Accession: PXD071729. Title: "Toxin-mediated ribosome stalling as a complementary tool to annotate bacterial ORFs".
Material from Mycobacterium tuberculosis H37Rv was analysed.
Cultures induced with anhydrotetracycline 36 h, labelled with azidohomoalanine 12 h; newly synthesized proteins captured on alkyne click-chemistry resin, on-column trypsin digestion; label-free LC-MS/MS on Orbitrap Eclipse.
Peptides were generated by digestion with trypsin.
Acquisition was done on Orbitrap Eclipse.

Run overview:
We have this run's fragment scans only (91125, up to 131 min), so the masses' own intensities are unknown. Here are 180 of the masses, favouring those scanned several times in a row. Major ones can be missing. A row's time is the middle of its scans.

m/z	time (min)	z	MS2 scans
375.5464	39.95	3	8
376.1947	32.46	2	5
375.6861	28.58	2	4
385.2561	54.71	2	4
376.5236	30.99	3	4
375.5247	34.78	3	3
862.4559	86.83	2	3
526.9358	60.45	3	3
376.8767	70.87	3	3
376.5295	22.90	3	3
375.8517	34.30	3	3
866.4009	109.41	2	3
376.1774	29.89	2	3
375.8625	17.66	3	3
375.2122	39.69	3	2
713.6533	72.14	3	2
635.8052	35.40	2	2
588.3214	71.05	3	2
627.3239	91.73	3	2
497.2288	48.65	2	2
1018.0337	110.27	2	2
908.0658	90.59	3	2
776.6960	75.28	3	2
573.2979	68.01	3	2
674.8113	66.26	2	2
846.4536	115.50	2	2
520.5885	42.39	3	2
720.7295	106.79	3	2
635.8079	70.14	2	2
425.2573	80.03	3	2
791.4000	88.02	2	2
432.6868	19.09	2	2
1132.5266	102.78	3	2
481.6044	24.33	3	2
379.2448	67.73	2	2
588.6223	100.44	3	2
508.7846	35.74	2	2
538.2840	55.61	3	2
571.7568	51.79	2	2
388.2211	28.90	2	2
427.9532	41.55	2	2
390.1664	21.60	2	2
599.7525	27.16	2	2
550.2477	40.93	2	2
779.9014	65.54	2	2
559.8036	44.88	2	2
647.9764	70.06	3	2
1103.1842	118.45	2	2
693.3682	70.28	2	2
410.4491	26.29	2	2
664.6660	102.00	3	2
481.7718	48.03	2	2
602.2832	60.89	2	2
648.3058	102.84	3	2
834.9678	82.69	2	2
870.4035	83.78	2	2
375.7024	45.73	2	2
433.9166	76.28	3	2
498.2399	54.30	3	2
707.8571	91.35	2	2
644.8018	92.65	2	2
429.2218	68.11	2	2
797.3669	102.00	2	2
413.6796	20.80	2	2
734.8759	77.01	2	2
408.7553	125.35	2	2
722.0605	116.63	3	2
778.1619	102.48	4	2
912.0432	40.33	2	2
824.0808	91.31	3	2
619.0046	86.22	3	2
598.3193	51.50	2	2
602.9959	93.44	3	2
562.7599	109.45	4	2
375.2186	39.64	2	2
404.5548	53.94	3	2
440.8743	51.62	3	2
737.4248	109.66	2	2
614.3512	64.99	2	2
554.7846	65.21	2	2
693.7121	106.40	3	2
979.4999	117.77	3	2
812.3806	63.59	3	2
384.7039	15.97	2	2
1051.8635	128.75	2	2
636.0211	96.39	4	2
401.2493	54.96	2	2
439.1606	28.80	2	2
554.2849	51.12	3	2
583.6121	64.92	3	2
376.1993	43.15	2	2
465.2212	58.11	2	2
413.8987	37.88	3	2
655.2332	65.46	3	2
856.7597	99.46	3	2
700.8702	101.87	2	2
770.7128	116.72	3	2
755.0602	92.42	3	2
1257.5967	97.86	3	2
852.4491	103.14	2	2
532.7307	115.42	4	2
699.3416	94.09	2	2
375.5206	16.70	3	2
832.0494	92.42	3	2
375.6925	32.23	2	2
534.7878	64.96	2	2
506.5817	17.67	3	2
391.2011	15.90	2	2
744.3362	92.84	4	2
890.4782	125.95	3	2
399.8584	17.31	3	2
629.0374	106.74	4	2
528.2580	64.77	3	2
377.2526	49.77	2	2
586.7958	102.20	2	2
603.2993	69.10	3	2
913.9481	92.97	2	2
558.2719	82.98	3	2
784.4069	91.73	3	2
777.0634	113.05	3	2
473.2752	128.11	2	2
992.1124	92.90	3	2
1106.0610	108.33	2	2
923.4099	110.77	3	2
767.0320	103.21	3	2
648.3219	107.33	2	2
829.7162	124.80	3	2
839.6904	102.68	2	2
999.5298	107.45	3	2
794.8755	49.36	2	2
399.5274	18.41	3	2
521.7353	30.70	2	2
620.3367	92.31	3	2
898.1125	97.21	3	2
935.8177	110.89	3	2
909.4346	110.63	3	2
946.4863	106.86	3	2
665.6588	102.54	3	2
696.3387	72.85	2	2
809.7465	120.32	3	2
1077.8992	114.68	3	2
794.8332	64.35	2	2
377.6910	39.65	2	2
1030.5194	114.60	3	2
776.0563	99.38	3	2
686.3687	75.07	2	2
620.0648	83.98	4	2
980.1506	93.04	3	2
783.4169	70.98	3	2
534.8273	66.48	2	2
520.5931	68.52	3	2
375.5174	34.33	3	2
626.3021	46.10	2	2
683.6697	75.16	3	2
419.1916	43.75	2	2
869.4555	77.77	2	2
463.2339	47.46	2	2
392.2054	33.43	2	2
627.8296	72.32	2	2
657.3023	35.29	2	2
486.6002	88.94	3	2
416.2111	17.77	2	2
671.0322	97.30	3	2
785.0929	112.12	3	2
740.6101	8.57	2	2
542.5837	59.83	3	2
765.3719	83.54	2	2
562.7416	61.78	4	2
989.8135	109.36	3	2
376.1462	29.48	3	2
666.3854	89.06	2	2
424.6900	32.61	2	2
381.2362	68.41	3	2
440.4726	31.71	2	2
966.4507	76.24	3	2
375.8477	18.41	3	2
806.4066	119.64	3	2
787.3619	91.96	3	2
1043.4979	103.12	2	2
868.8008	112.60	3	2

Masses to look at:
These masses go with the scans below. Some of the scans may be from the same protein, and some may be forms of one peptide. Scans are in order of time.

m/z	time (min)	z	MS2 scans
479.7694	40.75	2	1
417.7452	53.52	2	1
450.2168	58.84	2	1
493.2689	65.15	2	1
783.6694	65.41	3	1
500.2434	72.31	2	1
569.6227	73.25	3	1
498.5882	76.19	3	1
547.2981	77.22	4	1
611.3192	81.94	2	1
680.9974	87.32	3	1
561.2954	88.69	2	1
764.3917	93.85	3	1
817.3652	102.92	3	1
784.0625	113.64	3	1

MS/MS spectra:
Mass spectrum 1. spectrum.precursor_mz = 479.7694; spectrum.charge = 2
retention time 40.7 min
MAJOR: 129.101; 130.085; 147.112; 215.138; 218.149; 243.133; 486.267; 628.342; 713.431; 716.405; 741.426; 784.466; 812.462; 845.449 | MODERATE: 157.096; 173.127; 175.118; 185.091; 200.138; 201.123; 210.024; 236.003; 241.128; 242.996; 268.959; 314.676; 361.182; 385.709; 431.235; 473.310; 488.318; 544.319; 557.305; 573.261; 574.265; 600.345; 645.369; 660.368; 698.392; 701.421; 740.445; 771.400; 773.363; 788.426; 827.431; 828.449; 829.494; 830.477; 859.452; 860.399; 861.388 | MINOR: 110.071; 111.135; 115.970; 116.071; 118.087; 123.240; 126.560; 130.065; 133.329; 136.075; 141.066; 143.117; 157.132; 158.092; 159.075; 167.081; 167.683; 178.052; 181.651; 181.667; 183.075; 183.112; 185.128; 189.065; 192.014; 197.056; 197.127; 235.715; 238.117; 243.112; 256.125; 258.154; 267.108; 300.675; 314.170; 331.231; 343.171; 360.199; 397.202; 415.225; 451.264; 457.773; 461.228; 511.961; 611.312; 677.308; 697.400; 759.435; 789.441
Call: IEATIANAR
Est. probability: 0.99
From: Probable DNA-3-methyladenine glycosylase I TagA (Tag I) (3-methyladenine-DNA glycosylase I, constitutive) (DNA-3-methyladenine glycosidase I) (tagA, O05311)
Matched peaks: 175.118 y_1 +R, 360.199 y_3 +NA, 431.235 y_4 +A, 544.319 y_5 +I, 645.369 y_6 +T, 716.405 y_7 +A, 845.449 y_8 +E, 243.133 b_2 +IE, 314.170 b_3 +A, 415.225 b_4 +T, 158.092 y_1-NH3, 343.171 y_3-NH3, 628.342 y_6-NH3, 314.676 y_6-NH3^2, 698.392 y_7-H2O, 827.431 y_8-H2O, 397.202 b_4-H2O, 215.138 a_2
Looks chimeric with: TRLDAALAK (2+, m/z 479.79): 147.112 y_1, 218.149 y_2, 258.154 b_2, 473.310 y_5, 486.267 b_4, 557.305 b_5, 701.421 y_7, 741.426 b_7, 812.462 b_8

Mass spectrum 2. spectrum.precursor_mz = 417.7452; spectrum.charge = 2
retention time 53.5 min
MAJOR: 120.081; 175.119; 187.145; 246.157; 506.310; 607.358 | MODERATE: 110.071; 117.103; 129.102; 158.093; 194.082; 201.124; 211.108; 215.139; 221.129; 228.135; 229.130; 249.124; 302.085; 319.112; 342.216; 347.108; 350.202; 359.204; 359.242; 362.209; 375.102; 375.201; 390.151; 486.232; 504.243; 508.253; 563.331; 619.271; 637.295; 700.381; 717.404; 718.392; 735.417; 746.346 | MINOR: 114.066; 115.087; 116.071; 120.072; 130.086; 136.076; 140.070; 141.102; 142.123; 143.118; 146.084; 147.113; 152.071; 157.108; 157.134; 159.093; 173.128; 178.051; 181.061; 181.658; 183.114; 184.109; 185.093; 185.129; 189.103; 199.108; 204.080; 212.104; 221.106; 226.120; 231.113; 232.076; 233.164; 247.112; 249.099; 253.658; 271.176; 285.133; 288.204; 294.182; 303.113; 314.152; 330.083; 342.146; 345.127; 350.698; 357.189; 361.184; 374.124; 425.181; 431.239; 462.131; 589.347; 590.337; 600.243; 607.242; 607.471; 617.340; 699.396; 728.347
Call: VQTFLAR
Est. probability: 0.99
From: 2-oxoadipate dioxygenase/decarboxylase (Rv3292, P9WL01)
Matched peaks: 175.119 y_1 +R, 246.157 y_2 +A, 359.242 y_3 +L, 506.310 y_4 +F, 253.658 y_4^2, 607.358 y_5 +T, 735.417 y_6 +Q, 228.135 b_2 +VQ, 157.108 y_1-H2O, 158.093 y_1-NH3, 229.130 y_2-NH3, 342.216 y_3-NH3, 589.347 y_5-H2O, 590.337 y_5-NH3, 717.404 y_6-H2O, 718.392 y_6-NH3, 359.204 y_6-H2O^2, 211.108 b_2-NH3, 157.134 internal-LA-CO, 185.129 internal-LA, 221.129 internal-TF-CO, 231.113 internal-TF-H2O, 249.124 internal-TF, 362.209 internal-TFL, 120.081 F immonium

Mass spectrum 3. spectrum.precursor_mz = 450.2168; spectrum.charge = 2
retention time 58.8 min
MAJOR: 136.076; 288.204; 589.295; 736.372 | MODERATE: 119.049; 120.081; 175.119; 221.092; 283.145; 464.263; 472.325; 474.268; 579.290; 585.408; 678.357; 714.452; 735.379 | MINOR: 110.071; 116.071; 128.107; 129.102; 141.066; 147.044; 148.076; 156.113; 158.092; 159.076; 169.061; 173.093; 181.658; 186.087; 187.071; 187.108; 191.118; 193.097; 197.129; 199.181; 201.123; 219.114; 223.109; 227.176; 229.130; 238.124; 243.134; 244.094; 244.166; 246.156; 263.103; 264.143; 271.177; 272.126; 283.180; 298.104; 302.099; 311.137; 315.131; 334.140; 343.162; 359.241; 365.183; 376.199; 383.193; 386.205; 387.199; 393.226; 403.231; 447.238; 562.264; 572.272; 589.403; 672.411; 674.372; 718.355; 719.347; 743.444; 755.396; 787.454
Call: YFDADLR
Est. probability: 0.99
From: 2-oxoadipate dioxygenase/decarboxylase (Rv3292, P9WL01)
Matched peaks: 175.119 y_1 +R, 288.204 y_2 +L, 403.231 y_3 +D, 474.268 y_4 +A, 589.295 y_5 +D, 311.137 b_2 +YF, 158.092 y_1-NH3, 271.177 y_2-NH3, 386.205 y_3-NH3, 572.272 y_5-NH3, 718.355 y_6-H2O, 283.145 a_2, 159.076 internal-DA-CO, 187.071 internal-DA, 263.103 internal-FD, 302.099 internal-DAD, 334.140 internal-FDA, 120.081 F immonium, 136.076 Y immonium
Looks chimeric with: YGVDAFAR (2+, m/z 449.72): 221.092 b_2, 246.156 y_2, 393.226 y_3, 464.263 y_4, 579.290 y_5, 678.357 y_6, 735.379 y_7

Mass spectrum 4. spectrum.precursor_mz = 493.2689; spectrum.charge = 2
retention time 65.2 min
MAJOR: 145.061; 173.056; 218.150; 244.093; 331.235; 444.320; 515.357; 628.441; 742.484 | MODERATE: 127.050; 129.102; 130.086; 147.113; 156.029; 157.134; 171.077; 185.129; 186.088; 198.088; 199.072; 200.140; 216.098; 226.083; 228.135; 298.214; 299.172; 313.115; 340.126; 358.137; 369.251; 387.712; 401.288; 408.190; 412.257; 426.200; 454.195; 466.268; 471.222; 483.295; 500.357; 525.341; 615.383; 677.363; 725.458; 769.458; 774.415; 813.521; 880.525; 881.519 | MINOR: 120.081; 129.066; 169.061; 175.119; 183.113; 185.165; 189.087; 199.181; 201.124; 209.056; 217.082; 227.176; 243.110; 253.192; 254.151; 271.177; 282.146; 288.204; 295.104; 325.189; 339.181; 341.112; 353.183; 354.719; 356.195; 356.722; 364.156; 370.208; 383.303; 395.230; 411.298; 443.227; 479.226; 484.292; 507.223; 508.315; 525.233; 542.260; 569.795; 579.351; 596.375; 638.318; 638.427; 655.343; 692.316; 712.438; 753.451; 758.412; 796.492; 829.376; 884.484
Call: TDGPDVLLR
Est. probability: 0.90
From: 2-oxoadipate dioxygenase/decarboxylase (Rv3292, P9WL01)
Matched peaks: 175.119 y_1 +R, 288.204 y_2 +L, 401.288 y_3 +L, 500.357 y_4 +V, 615.383 y_5 +D, 712.438 y_6 +P, 356.722 y_6^2, 769.458 y_7 +G, 884.484 y_8 +D, 217.082 b_2 +TD, 271.177 y_2-NH3, 199.072 b_2-H2O, 189.087 a_2
Looks chimeric with: DGANIALIAK (2+, m/z 493.29): 147.113 y_1, 173.056 b_2, 218.150 y_2, 244.093 b_3, 331.235 y_3, 358.137 b_4, 444.320 y_4, 471.222 b_5, 515.357 y_5, 542.260 b_6, 628.441 y_6, 655.343 b_7, 742.484 y_7, 813.521 y_8

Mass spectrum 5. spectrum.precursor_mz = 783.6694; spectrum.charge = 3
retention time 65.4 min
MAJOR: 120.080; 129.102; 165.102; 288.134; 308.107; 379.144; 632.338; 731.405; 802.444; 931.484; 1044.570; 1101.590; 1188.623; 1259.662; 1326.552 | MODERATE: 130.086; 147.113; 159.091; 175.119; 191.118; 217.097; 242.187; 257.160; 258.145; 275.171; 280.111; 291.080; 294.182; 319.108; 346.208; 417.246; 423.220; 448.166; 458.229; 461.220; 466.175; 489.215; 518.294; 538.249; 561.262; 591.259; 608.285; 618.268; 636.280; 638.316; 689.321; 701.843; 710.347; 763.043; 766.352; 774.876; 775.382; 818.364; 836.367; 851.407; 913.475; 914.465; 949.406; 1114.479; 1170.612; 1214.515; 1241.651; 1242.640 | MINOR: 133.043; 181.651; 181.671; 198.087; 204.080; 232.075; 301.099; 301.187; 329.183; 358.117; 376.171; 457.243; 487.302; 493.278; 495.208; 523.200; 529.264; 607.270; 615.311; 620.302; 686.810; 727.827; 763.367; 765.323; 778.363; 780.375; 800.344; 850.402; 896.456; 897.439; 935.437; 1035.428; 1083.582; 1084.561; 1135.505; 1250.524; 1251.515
Call: no peptide assigned
A peptide near this m/z would explain some peaks: FC(cam)ASGLEAVNTAAQK (2+, m/z 783.88): 147.113 y_1, 275.171 y_2, 308.107 b_2, 346.208 y_3, 379.144 b_3, 417.246 y_4, 466.175 b_4, 518.294 y_5, 523.200 b_5, 632.338 y_6, 636.280 b_6, 731.405 y_7, 765.323 b_7, 802.444 y_8, 931.484 y_9, 1044.570 y_10, 1101.590 y_11, 1188.623 y_12, 1259.662 y_13

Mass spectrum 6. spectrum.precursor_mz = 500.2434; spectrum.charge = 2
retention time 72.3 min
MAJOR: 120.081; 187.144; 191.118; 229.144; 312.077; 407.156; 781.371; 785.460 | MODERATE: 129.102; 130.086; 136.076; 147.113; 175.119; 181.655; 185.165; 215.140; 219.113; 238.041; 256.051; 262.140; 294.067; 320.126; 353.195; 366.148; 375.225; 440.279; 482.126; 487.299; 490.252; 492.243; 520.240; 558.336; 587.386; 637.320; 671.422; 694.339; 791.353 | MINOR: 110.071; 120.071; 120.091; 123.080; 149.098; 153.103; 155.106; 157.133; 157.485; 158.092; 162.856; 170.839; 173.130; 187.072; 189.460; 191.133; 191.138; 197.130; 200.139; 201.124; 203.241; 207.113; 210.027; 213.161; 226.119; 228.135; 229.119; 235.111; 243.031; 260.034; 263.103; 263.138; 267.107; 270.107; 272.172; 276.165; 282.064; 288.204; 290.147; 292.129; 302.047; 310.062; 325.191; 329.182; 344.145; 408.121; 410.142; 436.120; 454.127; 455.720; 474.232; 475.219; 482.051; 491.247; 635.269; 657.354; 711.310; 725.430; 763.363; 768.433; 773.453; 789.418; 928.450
Call: AFSGFDIDK
Est. probability: 0.99
From: Probable DNA-3-methyladenine glycosylase I TagA (Tag I) (3-methyladenine-DNA glycosylase I, constitutive) (DNA-3-methyladenine glycosidase I) (tagA, O05311)
Matched peaks: 147.113 y_1 +K, 262.140 y_2 +D, 375.225 y_3 +I, 490.252 y_4 +D, 637.320 y_5 +F, 694.339 y_6 +G, 781.371 y_7 +S, 928.450 y_8 +F, 219.113 b_2 +AF, 129.102 y_1-H2O, 130.086 y_1-NH3, 763.363 y_7-H2O, 455.720 y_8-H2O^2, 191.118 a_2, 201.124 internal-DI-CO, 229.119 internal-DI, 263.103 internal-FD, 292.129 internal-FSG, 320.126 internal-GFD, 344.145 internal-DID, 407.156 internal-SGFD, 120.081 F immonium
Looks chimeric with: TLNLAAQLR (2+, m/z 500.30): 175.119 y_1, 215.140 b_2, 288.204 y_2, 329.182 b_3, 487.299 y_4, 558.336 y_5, 671.422 y_6, 785.460 y_7

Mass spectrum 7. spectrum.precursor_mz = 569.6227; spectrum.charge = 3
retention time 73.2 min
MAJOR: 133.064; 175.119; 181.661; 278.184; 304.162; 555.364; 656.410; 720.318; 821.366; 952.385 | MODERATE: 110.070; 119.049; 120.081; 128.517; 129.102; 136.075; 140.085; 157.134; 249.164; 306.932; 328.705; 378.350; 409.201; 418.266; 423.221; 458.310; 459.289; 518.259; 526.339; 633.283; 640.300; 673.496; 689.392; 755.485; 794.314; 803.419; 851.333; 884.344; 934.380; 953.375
Call: MFRDEDGTVTPGILR
Est. probability: 0.99
From: 2-oxoadipate dioxygenase/decarboxylase (Rv3292, P9WL01)
Matched peaks: 175.119 y_1 +R, 458.310 y_4 +GIL, 555.364 y_5 +P, 278.184 y_5^2, 656.410 y_6 +T, 328.705 y_6^2, 755.485 y_7 +V, 794.314 b_6, 851.333 b_7 +G, 952.385 b_8 +T, 934.380 b_8-H2O, 120.081 F immonium
Looks chimeric with: TDAEAATLITSDVDER (3+, m/z 569.61): 304.162 y_2, 518.259 y_4, 633.283 y_5, 720.318 y_6, 821.366 y_7

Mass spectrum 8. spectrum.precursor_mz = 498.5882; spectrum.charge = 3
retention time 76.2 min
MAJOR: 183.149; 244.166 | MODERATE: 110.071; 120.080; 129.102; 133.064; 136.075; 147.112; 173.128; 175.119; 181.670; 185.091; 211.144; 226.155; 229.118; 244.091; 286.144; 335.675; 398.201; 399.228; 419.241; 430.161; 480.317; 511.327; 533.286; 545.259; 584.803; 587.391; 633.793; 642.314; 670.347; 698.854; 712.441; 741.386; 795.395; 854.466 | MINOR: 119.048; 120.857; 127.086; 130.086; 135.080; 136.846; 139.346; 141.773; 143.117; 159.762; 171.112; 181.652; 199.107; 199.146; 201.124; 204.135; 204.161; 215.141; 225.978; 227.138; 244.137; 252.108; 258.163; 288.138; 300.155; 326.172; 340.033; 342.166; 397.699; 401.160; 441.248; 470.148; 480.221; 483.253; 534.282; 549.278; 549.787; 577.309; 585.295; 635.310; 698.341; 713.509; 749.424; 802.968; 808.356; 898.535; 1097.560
Call: PIDANELAHNPFR
Est. probability: 0.99
From: 2-oxoadipate dioxygenase/decarboxylase (Rv3292, P9WL01)
Matched peaks: 175.119 y_1 +R, 419.241 y_3 +PF, 533.286 y_4 +N, 670.347 y_5 +H, 335.675 y_5^2, 741.386 y_6 +A, 854.466 y_7 +L, 1097.560 y_9 +NE, 549.278 y_9^2, 584.803 y_10^2 +A, 642.314 y_11^2 +D, 698.854 y_12^2 +I, 211.144 b_2 +PI, 326.172 b_3 +D, 483.253 y_8-H2O^2, 633.793 y_11-NH3^2, 183.149 a_2, 300.155 internal-IDA, 430.161 internal-DANE, 110.071 H immonium, 120.080 F immonium

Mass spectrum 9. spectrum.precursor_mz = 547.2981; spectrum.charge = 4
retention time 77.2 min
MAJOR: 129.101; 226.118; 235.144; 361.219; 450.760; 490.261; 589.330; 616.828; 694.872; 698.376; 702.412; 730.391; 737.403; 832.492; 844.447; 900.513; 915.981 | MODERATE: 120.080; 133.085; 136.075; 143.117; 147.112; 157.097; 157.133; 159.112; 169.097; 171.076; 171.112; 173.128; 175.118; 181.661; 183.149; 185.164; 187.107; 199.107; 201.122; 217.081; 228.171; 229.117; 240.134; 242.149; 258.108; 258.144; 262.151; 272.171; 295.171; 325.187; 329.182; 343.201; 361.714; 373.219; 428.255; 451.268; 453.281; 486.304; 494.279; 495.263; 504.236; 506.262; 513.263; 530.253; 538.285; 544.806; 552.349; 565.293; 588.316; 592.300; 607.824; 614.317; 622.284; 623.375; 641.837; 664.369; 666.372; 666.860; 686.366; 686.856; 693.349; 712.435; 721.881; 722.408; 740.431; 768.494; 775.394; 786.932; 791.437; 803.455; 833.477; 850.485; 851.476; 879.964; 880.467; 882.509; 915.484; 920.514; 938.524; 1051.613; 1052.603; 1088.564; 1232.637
Call: VSAVAADIAGVGSTHINHLTPR
Est. probability: 0.99
From: 2-oxoadipate dioxygenase/decarboxylase (Rv3292, P9WL01)
Matched peaks: 175.118 y_1 +R, 272.171 y_2 +P, 373.219 y_3 +T, 486.304 y_4 +L, 737.403 y_6 +NH, 850.485 y_7 +I, 494.279 y_8^2 +H, 544.806 y_9^2 +T, 588.316 y_10^2 +S, 1232.637 y_11 +G, 616.828 y_11^2, 694.872 y_13^2 +GV, 730.391 y_14^2 +A, 786.932 y_15^2 +I, 844.447 y_16^2 +D, 879.964 y_17^2 +A, 915.484 y_18^2 +A, 187.107 b_2 +VS, 258.144 b_3 +A, 428.255 b_5 +VA, 614.317 b_7 +AD, 235.144 y_4-NH3^2, 607.824 y_11-H2O^2, 686.366 y_13-NH3^2, 721.881 y_14-NH3^2, 169.097 b_2-H2O, 240.134 b_3-H2O, 159.112 a_2, 242.149 internal-AVA, 258.108 internal-AAD, 329.182 internal-SAVA, 880.467 y_17^2 iso1, 915.981 y_18^2 iso1

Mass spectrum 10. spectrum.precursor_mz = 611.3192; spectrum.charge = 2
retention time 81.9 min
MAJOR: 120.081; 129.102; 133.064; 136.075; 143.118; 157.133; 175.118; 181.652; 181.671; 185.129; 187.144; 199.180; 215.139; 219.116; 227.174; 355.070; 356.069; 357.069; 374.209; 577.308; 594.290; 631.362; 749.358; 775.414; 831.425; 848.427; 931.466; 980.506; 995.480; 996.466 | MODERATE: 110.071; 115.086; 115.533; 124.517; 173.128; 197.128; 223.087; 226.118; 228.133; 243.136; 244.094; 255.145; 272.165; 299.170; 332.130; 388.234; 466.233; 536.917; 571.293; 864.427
Call: LLM(ox)VGDAFSPR
Est. probability: 0.99
From: Probable oxidoreductase (Rv1050, O53398)
Matched peaks: 175.118 y_1 +R, 577.308 y_5, 749.358 y_7 +GD, 848.427 y_8 +V, 227.174 b_2 +LL, 374.209 b_3 +M(ox), 255.145 y_2-NH3, 931.466 y_9-CH4SO, 199.180 a_2, 244.094 internal-GDA, 120.081 F immonium

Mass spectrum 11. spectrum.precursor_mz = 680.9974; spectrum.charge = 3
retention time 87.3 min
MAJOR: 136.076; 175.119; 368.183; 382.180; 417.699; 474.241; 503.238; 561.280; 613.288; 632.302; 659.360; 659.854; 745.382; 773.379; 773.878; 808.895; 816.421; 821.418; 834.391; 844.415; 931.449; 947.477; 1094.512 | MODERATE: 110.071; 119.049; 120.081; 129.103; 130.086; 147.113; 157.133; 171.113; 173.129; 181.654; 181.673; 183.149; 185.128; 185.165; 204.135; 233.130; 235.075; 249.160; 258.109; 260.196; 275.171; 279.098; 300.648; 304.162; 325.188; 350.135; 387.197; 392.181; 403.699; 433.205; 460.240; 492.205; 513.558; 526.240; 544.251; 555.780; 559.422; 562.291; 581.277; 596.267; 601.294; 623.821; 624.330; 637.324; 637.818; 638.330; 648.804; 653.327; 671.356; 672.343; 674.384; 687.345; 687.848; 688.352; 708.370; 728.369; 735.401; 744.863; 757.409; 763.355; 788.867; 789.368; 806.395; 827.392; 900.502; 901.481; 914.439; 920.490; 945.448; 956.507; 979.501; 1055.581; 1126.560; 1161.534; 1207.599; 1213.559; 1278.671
Call: HIHDPYALYDALAQEER
Est. probability: 0.99
From: 2-oxoadipate dioxygenase/decarboxylase (Rv3292, P9WL01)
Matched peaks: 175.119 y_1 +R, 304.162 y_2 +E, 433.205 y_3 +E, 632.302 y_5 +AQ, 745.382 y_6 +L, 816.421 y_7 +A, 931.449 y_8 +D, 1094.512 y_9 +Y, 1207.599 y_10 +L, 827.392 y_14^2, 503.238 b_4, 300.648 b_5^2 +P, 763.355 b_6 +Y, 382.180 b_6^2, 834.391 b_7 +A, 417.699 b_7^2, 947.477 b_8 +L, 474.241 b_8^2, 613.288 b_10^2 +YD, 648.804 b_11^2 +A, 806.395 a_7, 157.133 internal-AL-CO, 185.128 internal-AL, 258.109 internal-QE, 279.098 internal-YD, 350.135 internal-YDA, 392.181 internal-LYD, 110.071 H immonium, 136.076 Y immonium

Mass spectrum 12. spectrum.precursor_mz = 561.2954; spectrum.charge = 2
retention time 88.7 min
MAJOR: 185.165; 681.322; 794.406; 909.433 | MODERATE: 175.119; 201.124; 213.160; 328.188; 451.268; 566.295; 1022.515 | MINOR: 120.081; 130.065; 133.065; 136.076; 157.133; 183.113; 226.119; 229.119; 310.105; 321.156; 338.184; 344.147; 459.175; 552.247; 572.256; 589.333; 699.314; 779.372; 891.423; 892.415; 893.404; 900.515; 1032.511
Call: VLDIDDLYR
Est. probability: 0.99
From: 2-oxoadipate dioxygenase/decarboxylase (Rv3292, P9WL01)
Matched peaks: 175.119 y_1 +R, 338.184 y_2 +Y, 451.268 y_3 +L, 566.295 y_4 +D, 681.322 y_5 +D, 794.406 y_6 +I, 909.433 y_7 +D, 1022.515 y_8 +L, 213.160 b_2 +VL, 328.188 b_3 +D, 321.156 y_2-NH3, 891.423 y_7-H2O, 185.165 a_2, 201.124 internal-LD-CO, 229.119 internal-LD, 344.147 internal-DID, 459.175 internal-DIDD, 136.076 Y immonium

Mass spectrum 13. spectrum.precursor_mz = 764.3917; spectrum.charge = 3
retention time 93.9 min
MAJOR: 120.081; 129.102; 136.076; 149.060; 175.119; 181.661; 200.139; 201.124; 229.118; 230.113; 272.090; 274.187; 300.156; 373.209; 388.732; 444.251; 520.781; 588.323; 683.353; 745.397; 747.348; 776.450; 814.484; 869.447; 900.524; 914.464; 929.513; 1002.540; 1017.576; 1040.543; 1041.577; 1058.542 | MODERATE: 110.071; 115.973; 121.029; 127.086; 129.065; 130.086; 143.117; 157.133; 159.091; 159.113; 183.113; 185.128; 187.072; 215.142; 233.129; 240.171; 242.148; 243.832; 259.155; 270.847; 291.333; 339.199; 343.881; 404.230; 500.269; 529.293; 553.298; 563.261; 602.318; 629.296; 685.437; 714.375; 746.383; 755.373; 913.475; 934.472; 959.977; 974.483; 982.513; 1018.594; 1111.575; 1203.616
Call: unassigned

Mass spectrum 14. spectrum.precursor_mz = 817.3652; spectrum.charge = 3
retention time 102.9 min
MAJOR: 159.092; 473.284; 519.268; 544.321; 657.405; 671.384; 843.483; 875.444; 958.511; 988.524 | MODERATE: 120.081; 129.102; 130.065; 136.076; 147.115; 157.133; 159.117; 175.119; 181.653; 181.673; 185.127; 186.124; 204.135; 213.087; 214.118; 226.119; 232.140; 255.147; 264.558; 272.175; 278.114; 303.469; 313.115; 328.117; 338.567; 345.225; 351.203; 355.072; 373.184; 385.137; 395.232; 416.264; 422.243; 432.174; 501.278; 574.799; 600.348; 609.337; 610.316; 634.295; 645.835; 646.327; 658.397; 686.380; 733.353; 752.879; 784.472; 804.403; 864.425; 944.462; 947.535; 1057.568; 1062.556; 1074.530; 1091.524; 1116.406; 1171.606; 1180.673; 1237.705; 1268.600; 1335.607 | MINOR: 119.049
Call: DSQTGDGPDDAGYNVDWLAGAIGR
Est. probability: 0.99
From: 2-oxoadipate dioxygenase/decarboxylase (Rv3292, P9WL01)
Matched peaks: 175.119 y_1 +R, 232.140 y_2 +G, 345.225 y_3 +I, 416.264 y_4 +A, 473.284 y_5 +G, 544.321 y_6 +A, 657.405 y_7 +L, 843.483 y_8 +W, 422.243 y_8^2, 958.511 y_9 +D, 1057.568 y_10 +V, 432.174 b_4, 1116.406 b_12, 313.115 b_3-H2O, 385.137 internal-DGPD, 136.076 Y immonium, 159.092 W immonium

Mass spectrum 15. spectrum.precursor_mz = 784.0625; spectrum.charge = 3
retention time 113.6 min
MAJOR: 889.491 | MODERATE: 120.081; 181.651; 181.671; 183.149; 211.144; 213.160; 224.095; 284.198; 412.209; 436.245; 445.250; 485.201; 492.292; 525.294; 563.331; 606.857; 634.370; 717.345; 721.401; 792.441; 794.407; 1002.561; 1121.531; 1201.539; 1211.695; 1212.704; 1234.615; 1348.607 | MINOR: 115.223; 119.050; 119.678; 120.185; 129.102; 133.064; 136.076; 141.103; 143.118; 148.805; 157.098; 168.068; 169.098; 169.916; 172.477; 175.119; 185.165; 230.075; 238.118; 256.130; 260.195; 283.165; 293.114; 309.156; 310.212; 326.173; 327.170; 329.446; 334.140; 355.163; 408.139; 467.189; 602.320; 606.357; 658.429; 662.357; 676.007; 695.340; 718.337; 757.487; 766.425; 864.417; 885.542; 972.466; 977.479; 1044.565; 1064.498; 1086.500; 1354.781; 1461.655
Call: GGDPSAPIVYEDFLPASAAGIFR
Est. probability: 0.99
From: 2-oxoadipate dioxygenase/decarboxylase (Rv3292, P9WL01)
Matched peaks: 175.119 y_1 +R, 492.292 y_4 +GIF, 563.331 y_5 +A, 634.370 y_6 +A, 721.401 y_7 +S, 792.441 y_8 +A, 889.491 y_9 +P, 445.250 y_9^2, 1002.561 y_10 +L, 230.075 b_3 +GGD, 485.201 b_6 +PSA, 695.340 b_8 +PI, 794.407 b_9 +V, 1086.500 b_11 +YE, 1201.539 b_12 +D, 1348.607 b_13 +F, 436.245 y_9-H2O^2, 467.189 b_6-H2O, 141.103 internal-AP-CO, 169.098 internal-AP, 183.149 internal-PI-CO, 185.165 internal-IV-CO, 211.144 internal-PI, 213.160 internal-IV, 238.118 internal-PSA-H2O, 256.130 internal-PSA, 293.114 internal-YE, 310.212 internal-PIV, 327.170 internal-PASA, 408.139 internal-YED, 602.320 internal-PIVYE, 717.345 internal-PIVYED, 120.081 F immonium, 136.076 Y immonium
Looks chimeric with: DAFLGSFLYEYSR (2+, m/z 784.38): 334.140 b_3, 977.479 y_7, 1121.531 y_9, 1234.615 y_10

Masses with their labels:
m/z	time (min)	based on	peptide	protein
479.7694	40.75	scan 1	IEATIANAR	tagA
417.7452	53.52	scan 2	VQTFLAR	Rv3292
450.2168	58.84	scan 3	YFDADLR	Rv3292
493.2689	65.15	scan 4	TDGPDVLLR	Rv3292
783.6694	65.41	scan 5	unassigned	-
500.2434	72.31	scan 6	AFSGFDIDK	tagA
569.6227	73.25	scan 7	MFRDEDGTVTPGILR	Rv3292
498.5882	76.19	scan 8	PIDANELAHNPFR	Rv3292
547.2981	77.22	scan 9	VSAVAADIAGVGSTHINHLTPR	Rv3292
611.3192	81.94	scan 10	LLM(ox)VGDAFSPR	Probable oxidoreductase (O53398)
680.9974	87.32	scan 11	HIHDPYALYDALAQEER	Rv3292
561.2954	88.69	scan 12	VLDIDDLYR	Rv3292
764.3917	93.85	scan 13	unassigned	-
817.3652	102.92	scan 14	DSQTGDGPDDAGYNVDWLAGAIGR	Rv3292
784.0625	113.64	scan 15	GGDPSAPIVYEDFLPASAAGIFR	Rv3292

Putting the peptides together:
- Scans 1 and 6: 2 peptides of Probable DNA-3-methyladenine glycosylase I TagA (Tag I) (3-methyladenine-DNA glycosylase I, constitutive) (DNA-3-methyladenine glycosidase I) (tagA, O05311). These scans cover residues 69-77 and 102-110 of its 204 residues.
- Scans 2, 3, 4, 7, 8, 9, 11, 12, 14 and 15: 10 peptides of 2-oxoadipate dioxygenase/decarboxylase (Rv3292, P9WL01). These scans cover residues 113-125, 138-144, 147-153, 208-238, 257-265, 277-291, 346-368 and 374-414 of its 415 residues.